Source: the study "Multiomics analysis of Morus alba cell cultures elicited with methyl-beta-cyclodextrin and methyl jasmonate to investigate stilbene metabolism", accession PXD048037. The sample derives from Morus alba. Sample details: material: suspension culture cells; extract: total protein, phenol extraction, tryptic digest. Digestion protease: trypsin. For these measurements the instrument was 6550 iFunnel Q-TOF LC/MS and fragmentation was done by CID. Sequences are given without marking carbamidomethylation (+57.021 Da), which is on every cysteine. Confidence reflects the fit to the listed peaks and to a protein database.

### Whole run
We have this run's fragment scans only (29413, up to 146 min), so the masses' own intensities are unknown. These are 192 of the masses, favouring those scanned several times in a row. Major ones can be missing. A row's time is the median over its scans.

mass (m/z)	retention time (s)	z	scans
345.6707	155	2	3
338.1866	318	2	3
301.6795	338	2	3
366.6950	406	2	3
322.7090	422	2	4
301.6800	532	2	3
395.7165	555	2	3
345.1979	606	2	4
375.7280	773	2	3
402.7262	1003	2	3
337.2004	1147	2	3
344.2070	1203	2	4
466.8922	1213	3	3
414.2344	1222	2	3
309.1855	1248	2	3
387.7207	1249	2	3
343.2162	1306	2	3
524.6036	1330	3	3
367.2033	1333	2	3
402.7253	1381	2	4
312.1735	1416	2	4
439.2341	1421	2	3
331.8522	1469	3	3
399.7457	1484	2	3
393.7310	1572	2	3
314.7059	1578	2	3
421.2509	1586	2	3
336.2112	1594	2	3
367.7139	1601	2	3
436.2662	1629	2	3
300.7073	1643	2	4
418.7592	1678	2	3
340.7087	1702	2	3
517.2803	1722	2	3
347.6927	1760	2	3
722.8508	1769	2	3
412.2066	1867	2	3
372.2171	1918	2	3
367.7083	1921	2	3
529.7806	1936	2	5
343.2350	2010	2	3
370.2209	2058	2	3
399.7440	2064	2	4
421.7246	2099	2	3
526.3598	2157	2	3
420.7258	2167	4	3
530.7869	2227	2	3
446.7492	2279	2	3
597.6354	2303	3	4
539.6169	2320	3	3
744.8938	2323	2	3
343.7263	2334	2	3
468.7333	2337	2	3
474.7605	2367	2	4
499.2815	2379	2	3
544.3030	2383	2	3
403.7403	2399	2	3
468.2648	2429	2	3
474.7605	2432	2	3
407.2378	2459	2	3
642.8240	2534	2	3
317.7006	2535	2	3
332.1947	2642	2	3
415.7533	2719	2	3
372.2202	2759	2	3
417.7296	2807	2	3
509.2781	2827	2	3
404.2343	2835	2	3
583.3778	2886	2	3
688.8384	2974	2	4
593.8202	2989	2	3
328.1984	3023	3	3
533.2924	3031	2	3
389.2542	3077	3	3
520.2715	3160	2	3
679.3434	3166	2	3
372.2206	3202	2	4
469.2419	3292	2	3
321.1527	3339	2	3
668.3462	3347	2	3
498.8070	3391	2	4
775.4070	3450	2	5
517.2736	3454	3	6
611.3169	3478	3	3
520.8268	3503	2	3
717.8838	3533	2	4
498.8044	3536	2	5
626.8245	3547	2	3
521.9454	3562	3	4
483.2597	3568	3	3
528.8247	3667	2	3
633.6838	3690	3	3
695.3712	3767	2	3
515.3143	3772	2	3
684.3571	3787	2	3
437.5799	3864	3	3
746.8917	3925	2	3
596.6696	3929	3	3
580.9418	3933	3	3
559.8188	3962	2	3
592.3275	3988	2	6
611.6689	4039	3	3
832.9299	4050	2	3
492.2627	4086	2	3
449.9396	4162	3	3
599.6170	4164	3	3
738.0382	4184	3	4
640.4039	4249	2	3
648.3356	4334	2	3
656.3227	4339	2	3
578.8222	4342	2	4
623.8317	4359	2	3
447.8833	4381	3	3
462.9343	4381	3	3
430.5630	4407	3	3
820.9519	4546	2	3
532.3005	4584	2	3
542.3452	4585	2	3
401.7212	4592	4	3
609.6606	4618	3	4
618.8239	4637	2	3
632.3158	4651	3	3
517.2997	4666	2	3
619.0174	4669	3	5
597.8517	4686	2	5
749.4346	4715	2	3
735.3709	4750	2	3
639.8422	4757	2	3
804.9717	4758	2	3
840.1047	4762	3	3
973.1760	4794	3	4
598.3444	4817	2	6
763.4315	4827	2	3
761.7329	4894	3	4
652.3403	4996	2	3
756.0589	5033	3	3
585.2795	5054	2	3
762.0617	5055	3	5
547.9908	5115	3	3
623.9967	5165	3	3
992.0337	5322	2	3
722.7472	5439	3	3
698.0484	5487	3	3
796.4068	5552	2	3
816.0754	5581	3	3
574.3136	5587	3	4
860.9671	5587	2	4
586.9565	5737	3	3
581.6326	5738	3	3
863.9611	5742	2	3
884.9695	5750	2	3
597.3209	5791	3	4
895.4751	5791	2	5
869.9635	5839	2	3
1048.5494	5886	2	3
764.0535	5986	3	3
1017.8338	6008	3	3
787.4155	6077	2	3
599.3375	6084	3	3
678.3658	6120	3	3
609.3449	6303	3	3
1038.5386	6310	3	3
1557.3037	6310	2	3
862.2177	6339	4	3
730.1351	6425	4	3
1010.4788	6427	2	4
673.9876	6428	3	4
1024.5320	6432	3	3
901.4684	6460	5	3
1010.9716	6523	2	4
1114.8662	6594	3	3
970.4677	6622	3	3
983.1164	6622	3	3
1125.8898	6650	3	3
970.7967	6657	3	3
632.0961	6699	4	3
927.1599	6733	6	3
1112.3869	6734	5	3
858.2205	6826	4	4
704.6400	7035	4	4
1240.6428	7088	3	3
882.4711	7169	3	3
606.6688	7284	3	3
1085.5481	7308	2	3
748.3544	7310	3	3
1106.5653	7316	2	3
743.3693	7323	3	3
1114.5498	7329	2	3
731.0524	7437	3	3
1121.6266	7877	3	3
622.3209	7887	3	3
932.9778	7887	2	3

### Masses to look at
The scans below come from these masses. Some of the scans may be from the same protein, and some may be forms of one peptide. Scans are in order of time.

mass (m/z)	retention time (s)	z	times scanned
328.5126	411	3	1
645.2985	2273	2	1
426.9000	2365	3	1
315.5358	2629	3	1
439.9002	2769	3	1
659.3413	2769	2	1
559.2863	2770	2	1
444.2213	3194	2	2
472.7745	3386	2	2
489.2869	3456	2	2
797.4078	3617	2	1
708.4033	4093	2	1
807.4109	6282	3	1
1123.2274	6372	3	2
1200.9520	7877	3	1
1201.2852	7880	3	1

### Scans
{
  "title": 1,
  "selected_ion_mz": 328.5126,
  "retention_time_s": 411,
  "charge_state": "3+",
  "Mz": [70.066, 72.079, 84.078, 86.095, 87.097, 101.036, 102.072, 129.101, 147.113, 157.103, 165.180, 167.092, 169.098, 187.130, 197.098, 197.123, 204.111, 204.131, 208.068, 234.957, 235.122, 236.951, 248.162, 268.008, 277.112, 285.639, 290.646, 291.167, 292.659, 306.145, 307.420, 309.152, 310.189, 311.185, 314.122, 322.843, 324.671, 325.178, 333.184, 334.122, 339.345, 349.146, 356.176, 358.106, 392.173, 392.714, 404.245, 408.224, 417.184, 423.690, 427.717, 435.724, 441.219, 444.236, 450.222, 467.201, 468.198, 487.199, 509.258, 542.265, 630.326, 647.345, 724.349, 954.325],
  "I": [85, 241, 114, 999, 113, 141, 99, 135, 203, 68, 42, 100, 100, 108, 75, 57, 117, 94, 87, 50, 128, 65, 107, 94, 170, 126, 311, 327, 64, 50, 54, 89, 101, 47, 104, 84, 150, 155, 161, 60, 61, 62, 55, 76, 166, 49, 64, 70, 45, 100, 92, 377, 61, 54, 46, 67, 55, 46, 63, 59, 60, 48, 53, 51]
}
Labelled peaks:
y1 +K: 147.11
y2 +G: 204.13
y3 +S: 291.17
y4 +L: 404.25
y8(2+): 435.72
b5(2+): 290.65
y1-H2O: 129.10
a3: 310.19
precursor-NH3(3+): 322.84
int SHNQ: 467.20
imm L/I: 86.10
imm L/I isotope: 87.10
Top hit: LSHNQLSGK - confident

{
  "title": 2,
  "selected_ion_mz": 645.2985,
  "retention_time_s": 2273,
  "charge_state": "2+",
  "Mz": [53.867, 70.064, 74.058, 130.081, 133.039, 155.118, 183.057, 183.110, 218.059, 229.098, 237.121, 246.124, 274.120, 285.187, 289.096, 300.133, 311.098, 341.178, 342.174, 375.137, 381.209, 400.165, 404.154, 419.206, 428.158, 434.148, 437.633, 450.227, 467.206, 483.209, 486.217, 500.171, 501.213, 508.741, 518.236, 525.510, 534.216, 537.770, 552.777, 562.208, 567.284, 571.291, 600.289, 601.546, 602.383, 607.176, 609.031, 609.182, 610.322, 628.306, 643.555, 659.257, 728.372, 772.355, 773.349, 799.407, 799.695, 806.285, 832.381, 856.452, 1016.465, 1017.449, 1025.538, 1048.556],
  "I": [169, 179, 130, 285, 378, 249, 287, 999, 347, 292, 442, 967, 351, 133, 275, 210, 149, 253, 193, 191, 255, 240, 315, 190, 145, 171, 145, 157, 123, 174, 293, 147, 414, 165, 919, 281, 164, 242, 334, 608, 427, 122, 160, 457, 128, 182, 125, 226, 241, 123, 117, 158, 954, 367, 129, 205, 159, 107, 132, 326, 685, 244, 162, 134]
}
Labelled peaks:
y4: 518.24
y6 +PL: 728.37
y7 +A: 799.41
y9 +CG: 1016.47
y9(2+): 508.74
b2 +CL: 274.12
b3 +C: 434.15
b5 +GA: 562.21
b6 +P: 659.26
b7 +L: 772.36
y3-NH3: 404.15
y4-NH3: 501.21
a2: 246.12
a5: 534.22
int CGA: 289.10
imm P: 70.06
Top hit: CLCGAPLPNCK - confident

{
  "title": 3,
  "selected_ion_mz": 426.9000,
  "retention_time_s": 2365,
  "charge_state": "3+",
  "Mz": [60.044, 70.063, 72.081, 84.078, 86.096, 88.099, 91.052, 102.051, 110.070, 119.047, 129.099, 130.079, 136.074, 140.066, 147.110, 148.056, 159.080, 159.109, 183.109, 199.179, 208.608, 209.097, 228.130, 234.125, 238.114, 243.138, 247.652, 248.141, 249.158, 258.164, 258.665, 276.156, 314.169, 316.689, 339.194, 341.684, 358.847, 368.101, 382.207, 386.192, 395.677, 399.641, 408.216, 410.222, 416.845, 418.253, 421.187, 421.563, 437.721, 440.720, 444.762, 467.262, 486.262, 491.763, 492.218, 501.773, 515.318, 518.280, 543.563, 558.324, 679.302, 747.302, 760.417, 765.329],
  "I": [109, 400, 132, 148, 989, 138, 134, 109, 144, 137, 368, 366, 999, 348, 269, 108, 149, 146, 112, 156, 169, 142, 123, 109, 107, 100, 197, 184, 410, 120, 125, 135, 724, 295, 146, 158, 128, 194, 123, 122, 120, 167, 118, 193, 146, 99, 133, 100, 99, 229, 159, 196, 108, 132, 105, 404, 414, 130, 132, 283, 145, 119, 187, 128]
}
Labelled peaks:
y2 +EK: 276.16
y4 +EL: 518.28
y6 +EL: 760.42
y7(2+) +K: 444.76
y8(2+) +N: 501.77
y9(2+) +L: 558.32
a2: 249.16
imm L/I: 86.10
imm Y: 136.07
Top hit: YLNKELELEK - fairly confident

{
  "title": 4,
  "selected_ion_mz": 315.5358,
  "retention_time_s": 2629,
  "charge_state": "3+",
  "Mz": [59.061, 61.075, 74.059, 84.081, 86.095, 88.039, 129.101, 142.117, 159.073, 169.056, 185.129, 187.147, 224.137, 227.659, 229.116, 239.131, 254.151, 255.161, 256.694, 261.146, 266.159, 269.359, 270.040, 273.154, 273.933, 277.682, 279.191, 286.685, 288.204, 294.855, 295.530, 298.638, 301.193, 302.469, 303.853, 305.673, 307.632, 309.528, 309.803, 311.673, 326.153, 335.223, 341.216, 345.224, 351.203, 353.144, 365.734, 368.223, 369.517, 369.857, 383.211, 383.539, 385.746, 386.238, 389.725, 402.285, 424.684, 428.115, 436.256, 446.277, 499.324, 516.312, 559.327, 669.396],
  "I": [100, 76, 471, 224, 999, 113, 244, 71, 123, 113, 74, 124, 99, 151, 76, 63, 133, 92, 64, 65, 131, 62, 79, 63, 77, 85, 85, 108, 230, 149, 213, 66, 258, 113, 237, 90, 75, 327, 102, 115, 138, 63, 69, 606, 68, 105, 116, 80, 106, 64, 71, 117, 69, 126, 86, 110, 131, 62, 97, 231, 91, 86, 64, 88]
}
Labelled peaks:
y2 +LR: 288.20
y3 +G: 345.22
y4 +T: 446.28
y6(2+) +K[+43.0058]L: 365.73
b3 +LTK[+43.0058]: 386.24
b4 +L: 499.32
b7(2+) +TGL: 385.75
b3-H2O: 368.22
a2: 187.15
precursor-H2O(3+): 309.53
imm T: 74.06
imm L/I: 86.10
Top hit: LTK[+43.0058]LTGLR - leaning; alternatively [+43.0058]-LTKLTGLR - doubtful

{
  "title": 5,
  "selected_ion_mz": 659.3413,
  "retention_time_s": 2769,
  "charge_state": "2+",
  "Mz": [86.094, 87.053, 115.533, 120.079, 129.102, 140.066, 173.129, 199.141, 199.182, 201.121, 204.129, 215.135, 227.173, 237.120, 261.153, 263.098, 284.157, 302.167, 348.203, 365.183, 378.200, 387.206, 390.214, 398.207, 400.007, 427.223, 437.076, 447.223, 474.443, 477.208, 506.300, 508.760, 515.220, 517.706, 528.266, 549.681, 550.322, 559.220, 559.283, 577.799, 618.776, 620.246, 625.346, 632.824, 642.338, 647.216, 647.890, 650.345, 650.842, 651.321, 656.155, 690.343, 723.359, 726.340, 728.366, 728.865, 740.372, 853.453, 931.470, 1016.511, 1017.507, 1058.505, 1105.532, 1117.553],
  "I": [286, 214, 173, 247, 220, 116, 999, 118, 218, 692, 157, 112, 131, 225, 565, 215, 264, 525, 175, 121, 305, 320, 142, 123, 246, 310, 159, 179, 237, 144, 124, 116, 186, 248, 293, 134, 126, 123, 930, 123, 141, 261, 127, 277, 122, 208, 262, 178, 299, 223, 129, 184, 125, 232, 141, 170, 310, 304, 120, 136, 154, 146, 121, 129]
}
Labelled peaks:
y2 +NK: 261.15
y3 +H: 398.21
y5 +LN: 625.35
y6 +D: 740.37
y7 +L: 853.45
y7(2+): 427.22
y8 +Y: 1016.51
y8(2+): 508.76
y9 +T: 1117.55
y9(2+): 559.28
b2 +SL: 201.12
b3 +T: 302.17
y1-H2O: 129.10
b3-H2O: 284.16
b4-H2O: 447.22
a2: 173.13
precursor-H2O(2+): 650.35
precursor-NH3(2+): 650.84
int LT: 215.14
int LTY: 378.20
imm L/I: 86.09
y8 isotope: 1017.51
Top hit: SLTYLDLNHNK - confident

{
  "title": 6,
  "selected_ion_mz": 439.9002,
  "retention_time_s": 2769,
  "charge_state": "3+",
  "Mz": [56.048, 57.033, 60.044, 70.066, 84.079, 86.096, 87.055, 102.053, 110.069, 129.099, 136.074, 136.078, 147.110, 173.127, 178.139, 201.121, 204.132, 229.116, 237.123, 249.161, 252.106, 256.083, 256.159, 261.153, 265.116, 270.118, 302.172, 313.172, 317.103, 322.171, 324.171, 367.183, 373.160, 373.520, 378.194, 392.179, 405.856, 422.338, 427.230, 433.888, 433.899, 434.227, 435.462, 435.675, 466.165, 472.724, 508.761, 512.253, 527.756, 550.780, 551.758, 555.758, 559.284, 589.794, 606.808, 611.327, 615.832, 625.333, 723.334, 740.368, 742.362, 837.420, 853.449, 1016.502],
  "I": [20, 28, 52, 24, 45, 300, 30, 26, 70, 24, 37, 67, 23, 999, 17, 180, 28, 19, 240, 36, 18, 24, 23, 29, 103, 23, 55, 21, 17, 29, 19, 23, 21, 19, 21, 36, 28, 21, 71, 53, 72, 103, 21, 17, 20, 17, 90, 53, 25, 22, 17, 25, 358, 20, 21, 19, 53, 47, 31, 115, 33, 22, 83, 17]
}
Same neutral mass as scan 5, in a different charge state and at about the same time. Recurring here: that scan's y2, y5, y6, y7, y7(2+), y8, y8(2+) and y9(2+).
Labelled peaks:
y1 +K: 147.11
y2 +N: 261.15
y4 +NH: 512.25
y5 +L: 625.33
y5(2+): 313.17
y6 +D: 740.37
y7 +L: 853.45
y7(2+): 427.23
y8 +Y: 1016.50
y8(2+): 508.76
y9(2+) +T: 559.28
y10(2+) +L: 615.83
b2 +SL: 201.12
b3 +T: 302.17
y6-NH3: 723.33
y9-NH3(2+): 550.78
y10-H2O(2+): 606.81
a1: 60.04
a2: 173.13
precursor-H2O(3+): 433.90
precursor-NH3(3+): 434.23
int LD: 229.12
int TY-CO: 237.12
int NH: 252.11
int TY: 265.12
int YLD: 392.18
imm L/I: 86.10
imm N: 87.06
imm H: 110.07
imm Y: 136.07
Top hit: SLTYLDLNHNK - confident

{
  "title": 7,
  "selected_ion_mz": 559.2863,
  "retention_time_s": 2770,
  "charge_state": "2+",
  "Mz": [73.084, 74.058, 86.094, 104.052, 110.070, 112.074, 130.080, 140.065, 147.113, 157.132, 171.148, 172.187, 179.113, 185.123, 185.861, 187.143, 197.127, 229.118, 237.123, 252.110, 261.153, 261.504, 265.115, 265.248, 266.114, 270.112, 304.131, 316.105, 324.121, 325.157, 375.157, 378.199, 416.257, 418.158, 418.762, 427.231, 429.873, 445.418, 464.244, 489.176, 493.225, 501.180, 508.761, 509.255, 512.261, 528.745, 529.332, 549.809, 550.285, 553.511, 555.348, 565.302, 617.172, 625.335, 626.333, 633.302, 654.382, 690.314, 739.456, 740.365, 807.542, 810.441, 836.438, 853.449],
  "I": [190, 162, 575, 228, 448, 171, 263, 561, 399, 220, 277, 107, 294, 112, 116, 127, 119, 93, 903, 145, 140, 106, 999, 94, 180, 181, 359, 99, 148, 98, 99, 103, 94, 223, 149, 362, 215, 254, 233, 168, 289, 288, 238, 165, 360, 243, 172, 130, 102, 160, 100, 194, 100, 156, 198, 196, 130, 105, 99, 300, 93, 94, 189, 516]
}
Against scan 5, this peptide measures about 200.11 Da lighter. Shared peaks include that scan's y2, y5, y6, y7, y7(2+) and y8(2+).
Labelled peaks:
y1 +K: 147.11
y2 +N: 261.15
y4 +NH: 512.26
y5 +L: 625.34
y6 +D: 740.37
y7 +L: 853.45
y7(2+): 427.23
y8(2+) +Y: 508.76
b2 +TY: 265.12
b3 +L: 378.20
b4 +D: 493.23
y7-NH3: 836.44
a2: 237.12
precursor-H2O(2+): 550.29
int LD: 229.12
int NH: 252.11
imm L/I: 86.09
imm H: 110.07
Top hit: TYLDLNHNK - confident

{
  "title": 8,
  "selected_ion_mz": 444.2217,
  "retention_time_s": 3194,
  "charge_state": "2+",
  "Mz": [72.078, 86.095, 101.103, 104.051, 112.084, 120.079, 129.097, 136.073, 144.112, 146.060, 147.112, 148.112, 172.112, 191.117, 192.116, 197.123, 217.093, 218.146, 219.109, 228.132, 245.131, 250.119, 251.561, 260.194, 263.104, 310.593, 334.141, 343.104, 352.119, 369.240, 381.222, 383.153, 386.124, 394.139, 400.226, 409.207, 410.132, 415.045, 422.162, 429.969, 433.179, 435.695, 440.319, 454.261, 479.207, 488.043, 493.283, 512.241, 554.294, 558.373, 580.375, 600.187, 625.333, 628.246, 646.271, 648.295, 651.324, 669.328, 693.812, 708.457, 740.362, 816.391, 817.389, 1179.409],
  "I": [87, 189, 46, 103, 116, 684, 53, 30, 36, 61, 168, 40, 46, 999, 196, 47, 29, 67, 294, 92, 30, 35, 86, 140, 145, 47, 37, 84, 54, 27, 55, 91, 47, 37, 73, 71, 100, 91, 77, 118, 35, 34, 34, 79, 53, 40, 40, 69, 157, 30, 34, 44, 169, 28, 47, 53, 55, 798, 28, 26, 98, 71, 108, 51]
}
Labelled peaks:
y1 +K: 147.11
y2 +L: 260.19
y4 +YM: 554.29
y5 +D: 669.33
y6 +F: 816.39
b2 +AF: 219.11
b3 +D: 334.14
b5 +YM: 628.25
y5-H2O: 651.32
a2: 191.12
int ML: 245.13
int FD: 263.10
imm L/I: 86.10
imm M: 104.05
imm F: 120.08
imm Y: 136.07
Top hit: AFDYMLK - fairly confident

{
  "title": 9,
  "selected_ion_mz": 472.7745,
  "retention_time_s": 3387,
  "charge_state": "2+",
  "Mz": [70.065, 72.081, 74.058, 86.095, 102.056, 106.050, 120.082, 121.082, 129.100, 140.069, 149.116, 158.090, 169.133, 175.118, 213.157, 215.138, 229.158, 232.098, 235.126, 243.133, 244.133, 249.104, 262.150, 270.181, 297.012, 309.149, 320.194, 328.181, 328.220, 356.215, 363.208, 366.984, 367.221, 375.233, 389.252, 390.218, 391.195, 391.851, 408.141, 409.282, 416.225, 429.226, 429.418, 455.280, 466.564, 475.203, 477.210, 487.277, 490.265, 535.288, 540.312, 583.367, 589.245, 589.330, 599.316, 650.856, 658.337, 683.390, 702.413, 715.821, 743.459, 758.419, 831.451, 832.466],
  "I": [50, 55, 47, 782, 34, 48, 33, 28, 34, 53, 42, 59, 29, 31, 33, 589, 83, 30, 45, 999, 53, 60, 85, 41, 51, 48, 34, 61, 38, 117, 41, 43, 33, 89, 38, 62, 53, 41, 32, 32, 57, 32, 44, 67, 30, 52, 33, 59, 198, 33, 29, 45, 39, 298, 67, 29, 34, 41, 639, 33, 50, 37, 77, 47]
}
Labelled peaks:
y1 +R: 175.12
y2 +S: 262.15
y3 +L: 375.23
y4 +D: 490.27
y5 +V: 589.33
y6 +I: 702.41
y7 +E: 831.45
y7(2+): 416.23
b2 +LE: 243.13
b3 +I: 356.22
b4 +V: 455.28
b6 +DL: 683.39
y1-NH3: 158.09
a2: 215.14
a3: 328.22
int IV: 213.16
imm V: 72.08
imm L/I: 86.10
imm E: 102.06
Top hit: LEIVDLSR - confident

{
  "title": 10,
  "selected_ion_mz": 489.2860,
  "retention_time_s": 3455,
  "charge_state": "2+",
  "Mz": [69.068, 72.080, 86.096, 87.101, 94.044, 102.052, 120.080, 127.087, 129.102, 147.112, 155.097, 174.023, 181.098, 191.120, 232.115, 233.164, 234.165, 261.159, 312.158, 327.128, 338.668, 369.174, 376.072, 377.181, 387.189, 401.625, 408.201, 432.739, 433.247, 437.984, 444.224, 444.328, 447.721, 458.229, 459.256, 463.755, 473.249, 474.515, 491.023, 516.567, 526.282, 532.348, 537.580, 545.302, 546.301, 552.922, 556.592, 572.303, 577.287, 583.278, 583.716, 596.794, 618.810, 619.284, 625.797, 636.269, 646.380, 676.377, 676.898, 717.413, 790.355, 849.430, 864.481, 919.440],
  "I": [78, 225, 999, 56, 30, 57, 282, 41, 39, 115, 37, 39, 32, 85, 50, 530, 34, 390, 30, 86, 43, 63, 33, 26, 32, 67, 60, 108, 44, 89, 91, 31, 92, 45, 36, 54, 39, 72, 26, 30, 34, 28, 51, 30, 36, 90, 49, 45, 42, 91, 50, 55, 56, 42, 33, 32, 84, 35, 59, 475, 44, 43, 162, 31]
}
Labelled peaks:
y1 +K: 147.11
y6: 646.38
y7 +A: 717.41
y8 +F: 864.48
y8(2+): 432.74
b2 +IF: 261.16
y1-H2O: 129.10
a2: 233.16
int DGTL: 387.19
imm L/I: 86.10
imm F: 120.08
Top hit: IFADGTLLK - fairly confident

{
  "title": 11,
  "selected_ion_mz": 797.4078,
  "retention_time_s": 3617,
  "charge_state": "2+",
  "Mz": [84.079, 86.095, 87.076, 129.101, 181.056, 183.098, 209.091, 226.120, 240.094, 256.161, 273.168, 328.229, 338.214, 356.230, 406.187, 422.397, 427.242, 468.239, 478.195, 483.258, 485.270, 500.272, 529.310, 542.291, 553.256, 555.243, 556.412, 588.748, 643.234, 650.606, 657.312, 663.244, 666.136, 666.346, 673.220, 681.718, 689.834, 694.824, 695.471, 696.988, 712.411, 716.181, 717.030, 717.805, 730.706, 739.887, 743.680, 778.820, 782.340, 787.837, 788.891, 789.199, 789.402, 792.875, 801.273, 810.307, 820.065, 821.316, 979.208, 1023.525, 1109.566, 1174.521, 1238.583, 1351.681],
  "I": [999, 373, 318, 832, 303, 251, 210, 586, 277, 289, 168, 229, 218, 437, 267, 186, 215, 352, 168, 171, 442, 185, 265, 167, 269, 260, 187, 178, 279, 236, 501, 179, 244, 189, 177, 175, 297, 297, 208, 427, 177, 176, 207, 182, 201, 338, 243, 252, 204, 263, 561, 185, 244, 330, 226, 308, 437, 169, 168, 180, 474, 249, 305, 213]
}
Labelled peaks:
y4: 406.19
y5 +F: 553.26
y6 +L: 666.35
y11: 1109.57
y12 +E: 1238.58
y13 +L: 1351.68
b3 +NKL: 356.23
b4 +E: 485.27
b5 +G: 542.29
b6 +D: 657.31
y1-H2O: 129.10
b2-NH3: 226.12
b3-H2O: 338.21
b4-NH3: 468.24
a3: 328.23
precursor-NH3(2+): 788.89
imm K-NH3: 84.08
imm L/I: 86.10
Top hit: NKLEGDASLLFGSDK - confident

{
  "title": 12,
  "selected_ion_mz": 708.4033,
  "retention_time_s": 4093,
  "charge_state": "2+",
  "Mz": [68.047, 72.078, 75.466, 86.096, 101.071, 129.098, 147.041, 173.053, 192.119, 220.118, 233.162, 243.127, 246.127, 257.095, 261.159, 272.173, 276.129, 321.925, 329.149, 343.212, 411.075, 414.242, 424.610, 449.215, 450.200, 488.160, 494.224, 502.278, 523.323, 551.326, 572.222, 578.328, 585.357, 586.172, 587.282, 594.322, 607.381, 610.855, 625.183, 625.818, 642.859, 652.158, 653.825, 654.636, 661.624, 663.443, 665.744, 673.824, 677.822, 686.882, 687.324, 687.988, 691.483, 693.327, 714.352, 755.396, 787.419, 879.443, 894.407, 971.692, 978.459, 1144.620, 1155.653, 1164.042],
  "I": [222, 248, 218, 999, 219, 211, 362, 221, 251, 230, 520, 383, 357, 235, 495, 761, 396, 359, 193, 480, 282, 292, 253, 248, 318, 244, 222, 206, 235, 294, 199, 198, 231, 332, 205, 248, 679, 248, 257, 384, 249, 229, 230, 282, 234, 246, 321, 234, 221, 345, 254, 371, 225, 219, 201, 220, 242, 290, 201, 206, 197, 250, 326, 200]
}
Labelled peaks:
y2 +PR: 272.17
y3 +A: 343.21
y4 +A: 414.24
y5 +K[+43.0058]: 585.36
y11: 1155.65
y11(2+): 578.33
b2 +IF: 261.16
b11: 1144.62
y12-H2O(2+): 642.86
b6-H2O: 587.28
a2: 233.16
imm L/I: 86.10
Top hit: IFADGTLLK[+43.0058]AAPR - doubtful

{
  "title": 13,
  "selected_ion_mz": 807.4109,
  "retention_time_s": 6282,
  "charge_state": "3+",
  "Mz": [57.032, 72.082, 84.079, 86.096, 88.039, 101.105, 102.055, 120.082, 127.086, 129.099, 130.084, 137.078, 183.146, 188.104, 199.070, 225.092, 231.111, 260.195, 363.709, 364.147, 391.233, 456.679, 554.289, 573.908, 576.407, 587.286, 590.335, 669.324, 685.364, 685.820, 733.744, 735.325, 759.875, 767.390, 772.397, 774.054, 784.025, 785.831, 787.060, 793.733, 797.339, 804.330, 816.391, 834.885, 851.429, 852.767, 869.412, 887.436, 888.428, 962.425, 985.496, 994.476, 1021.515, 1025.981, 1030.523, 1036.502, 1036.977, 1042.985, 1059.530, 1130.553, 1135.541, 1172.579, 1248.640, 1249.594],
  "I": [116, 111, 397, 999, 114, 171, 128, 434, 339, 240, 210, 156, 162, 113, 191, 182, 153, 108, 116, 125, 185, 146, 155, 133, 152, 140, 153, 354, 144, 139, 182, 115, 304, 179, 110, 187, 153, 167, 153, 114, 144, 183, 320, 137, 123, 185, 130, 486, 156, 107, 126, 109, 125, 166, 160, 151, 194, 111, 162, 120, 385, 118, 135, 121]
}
Labelled peaks:
y2 +LK: 260.20
y3 +M: 391.23
y5 +DY: 669.32
y6 +F: 816.39
y7 +A: 887.44
y9 +NK[+43.0058]: 1172.58
b6: 685.36
b7 +S: 772.40
b10 +FSE: 1135.54
b11 +I: 1248.64
b13(2+) +NK[+43.0058]: 767.39
y1-NH3: 130.08
y7-H2O: 869.41
int FSE: 364.15
imm V: 72.08
imm L/I: 86.10
imm D: 88.04
imm K: 101.11
imm E: 102.06
imm F: 120.08
Top hit: FITHSVSFSEINK[+43.0058]AFDYMLK - tentative

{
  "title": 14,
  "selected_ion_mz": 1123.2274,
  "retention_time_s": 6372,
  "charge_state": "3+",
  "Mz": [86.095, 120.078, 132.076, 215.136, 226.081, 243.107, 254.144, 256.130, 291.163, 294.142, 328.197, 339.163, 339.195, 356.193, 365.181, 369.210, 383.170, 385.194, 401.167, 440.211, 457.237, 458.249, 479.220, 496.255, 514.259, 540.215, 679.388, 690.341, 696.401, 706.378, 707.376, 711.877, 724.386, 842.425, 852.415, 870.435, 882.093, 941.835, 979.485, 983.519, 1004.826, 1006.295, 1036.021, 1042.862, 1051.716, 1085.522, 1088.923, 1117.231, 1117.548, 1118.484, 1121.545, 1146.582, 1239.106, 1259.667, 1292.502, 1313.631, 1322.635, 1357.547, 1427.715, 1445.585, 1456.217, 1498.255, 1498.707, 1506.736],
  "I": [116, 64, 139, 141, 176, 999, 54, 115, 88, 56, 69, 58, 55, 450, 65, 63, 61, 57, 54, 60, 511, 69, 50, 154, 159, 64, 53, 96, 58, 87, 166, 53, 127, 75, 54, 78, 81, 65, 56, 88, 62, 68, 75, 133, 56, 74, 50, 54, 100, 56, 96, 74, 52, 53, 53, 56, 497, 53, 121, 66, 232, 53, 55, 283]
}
Labelled peaks:
y3 +SGK: 291.16
y8: 870.44
y9 +L: 983.52
y10 +Y: 1146.58
y11 +L: 1259.67
y12(2+) +Y: 711.88
y14(2+) +NF: 842.43
y20(2+): 1121.55
y24(2+): 1322.64
y26(2+) +PI: 1427.72
y27(2+) +G: 1456.22
y28(2+) +T: 1506.74
y28(3+): 1004.83
b2 +NQ: 243.11
b3 +L: 356.19
b4 +T: 457.24
b5 +G: 514.26
b7 +PI: 724.39
y8-H2O: 852.42
y24-H2O(2+): 1313.63
b2-NH3: 226.08
b3-NH3: 339.16
b4-NH3: 440.21
b5-H2O: 496.26
b7-H2O: 706.38
b7-NH3: 707.38
a3: 328.20
a7: 696.40
precursor-H2O(3+): 1117.23
precursor-NH3(3+): 1117.55
int LT: 215.14
int TGP: 256.13
int LTGP: 369.21
imm L/I: 86.10
imm F: 120.08
Top hit: NQLTGPIPASFGDLTGDNFYLYLSHNQLSGK - fairly confident

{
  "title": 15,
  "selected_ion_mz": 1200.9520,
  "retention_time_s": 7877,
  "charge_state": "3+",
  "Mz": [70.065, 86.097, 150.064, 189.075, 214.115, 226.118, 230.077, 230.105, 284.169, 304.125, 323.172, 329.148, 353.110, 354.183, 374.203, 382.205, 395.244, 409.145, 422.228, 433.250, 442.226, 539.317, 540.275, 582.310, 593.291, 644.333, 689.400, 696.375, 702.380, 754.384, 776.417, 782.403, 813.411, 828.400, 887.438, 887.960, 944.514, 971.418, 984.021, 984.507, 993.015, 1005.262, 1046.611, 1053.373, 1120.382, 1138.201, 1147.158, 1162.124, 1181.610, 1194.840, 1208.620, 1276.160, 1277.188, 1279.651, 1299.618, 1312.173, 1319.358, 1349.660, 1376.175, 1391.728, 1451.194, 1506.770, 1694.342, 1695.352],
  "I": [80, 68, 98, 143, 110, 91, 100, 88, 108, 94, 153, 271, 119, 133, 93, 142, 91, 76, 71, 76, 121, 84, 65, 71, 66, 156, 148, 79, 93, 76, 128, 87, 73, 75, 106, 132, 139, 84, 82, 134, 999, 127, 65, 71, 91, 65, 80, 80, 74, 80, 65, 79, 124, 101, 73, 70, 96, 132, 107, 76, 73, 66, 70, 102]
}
Labelled peaks:
y2 +HK: 284.17
y6: 776.42
y9 +YLE: 1181.61
y11 +LP: 1391.73
y11(2+): 696.38
y12 +D: 1506.77
y13(2+) +G: 782.40
y17(2+): 993.02
y21(2+): 1162.12
y23(2+) +DL: 1276.16
y30(2+): 1694.34
b2 +VN: 214.12
b3 +D: 329.15
b4 +L: 442.23
b6 +FL: 702.38
b12: 1349.66
y7-H2O: 887.44
y9-H2O(2+): 582.31
y17-H2O(2+): 984.02
y17-NH3(2+): 984.51
int PQ: 226.12
int ND: 230.08
int PPQ: 323.17
int PQVG: 382.21
imm P: 70.07
imm L/I: 86.10
Top hit: VNDLFLNYADLAGPIPPQVGDLPYLETLMFHK - fairly confident

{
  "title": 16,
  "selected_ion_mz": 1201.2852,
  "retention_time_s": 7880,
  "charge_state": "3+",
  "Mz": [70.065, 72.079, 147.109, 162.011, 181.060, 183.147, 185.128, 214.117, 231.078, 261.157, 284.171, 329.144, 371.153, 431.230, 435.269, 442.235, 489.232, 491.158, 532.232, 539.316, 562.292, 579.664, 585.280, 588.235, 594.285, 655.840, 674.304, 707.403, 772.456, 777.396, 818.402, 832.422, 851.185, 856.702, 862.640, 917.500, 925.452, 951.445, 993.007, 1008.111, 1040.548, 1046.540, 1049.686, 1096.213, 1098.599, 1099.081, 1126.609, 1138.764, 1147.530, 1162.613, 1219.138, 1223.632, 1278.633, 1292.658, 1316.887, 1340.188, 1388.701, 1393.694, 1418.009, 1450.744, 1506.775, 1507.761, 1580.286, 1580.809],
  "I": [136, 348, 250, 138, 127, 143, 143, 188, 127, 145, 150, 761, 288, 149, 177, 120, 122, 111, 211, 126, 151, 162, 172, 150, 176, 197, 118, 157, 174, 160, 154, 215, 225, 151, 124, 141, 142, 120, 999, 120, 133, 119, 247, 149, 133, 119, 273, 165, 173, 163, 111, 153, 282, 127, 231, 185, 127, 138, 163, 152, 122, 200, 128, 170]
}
Labelled peaks: none
Top hit: not identified

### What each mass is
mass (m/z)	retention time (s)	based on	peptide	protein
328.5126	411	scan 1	LSHNQLSGK	Polygalacturonase inhibitor (W9SWB8)
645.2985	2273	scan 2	CLCGAPLPNCK	Polygalacturonase inhibitor (W9SWB8)
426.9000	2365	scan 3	YLNKELELEK	Alcohol dehydrogenase 1 (W9SL73)
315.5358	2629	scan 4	LTK[+43.0058]LTGLR (site uncertain)	Polygalacturonase inhibitor (W9SWB8)
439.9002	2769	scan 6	SLTYLDLNHNK	Polygalacturonase inhibitor (W9SWB8)
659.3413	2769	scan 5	SLTYLDLNHNK	Polygalacturonase inhibitor (W9SWB8)
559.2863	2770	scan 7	TYLDLNHNK	Polygalacturonase inhibitor (W9SWB8)
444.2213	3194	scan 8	AFDYMLK	Alcohol dehydrogenase 1 (W9SL73)
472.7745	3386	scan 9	LEIVDLSR	Polygalacturonase inhibitor (W9SWB8)
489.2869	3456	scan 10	IFADGTLLK	DUF985 domain-containing protein (W9R6A9)
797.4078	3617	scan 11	NKLEGDASLLFGSDK	Polygalacturonase inhibitor (W9SWB8)
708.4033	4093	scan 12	IFADGTLLK[+43.0058]AAPR (only a guess)	DUF985 domain-containing protein (W9R6A9), if the peptide is right
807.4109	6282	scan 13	FITHSVSFSEINK[+43.0058]AFDYMLK (only a guess)	Alcohol dehydrogenase 1 (W9SL73), if the peptide is right
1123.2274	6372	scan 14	NQLTGPIPASFGDLTGDNFYLYLSHNQLSGK	Polygalacturonase inhibitor (W9SWB8)
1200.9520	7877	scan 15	VNDLFLNYADLAGPIPPQVGDLPYLETLMFHK	Polygalacturonase inhibitor (W9SWB8)
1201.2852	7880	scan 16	unassigned	-

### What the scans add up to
- Scans 1, 2, 4, 5, 6, 7, 9, 11, 14 and 15: 9 peptides of Polygalacturonase inhibitor (L484_028061, W9SWB8, Morus notabilis). These scans cover residues 72-103, 166-173, 177-207, 225-239, 242-249, 264-274 and 322-332 of its 332 residues.
- Scans 3 and 8: 2 peptides of Alcohol dehydrogenase 1 (L484_000865, W9SL73, Morus notabilis). These scans cover residues 366-375 and 389-395 of its 441 residues. Scan 13 may belong here too.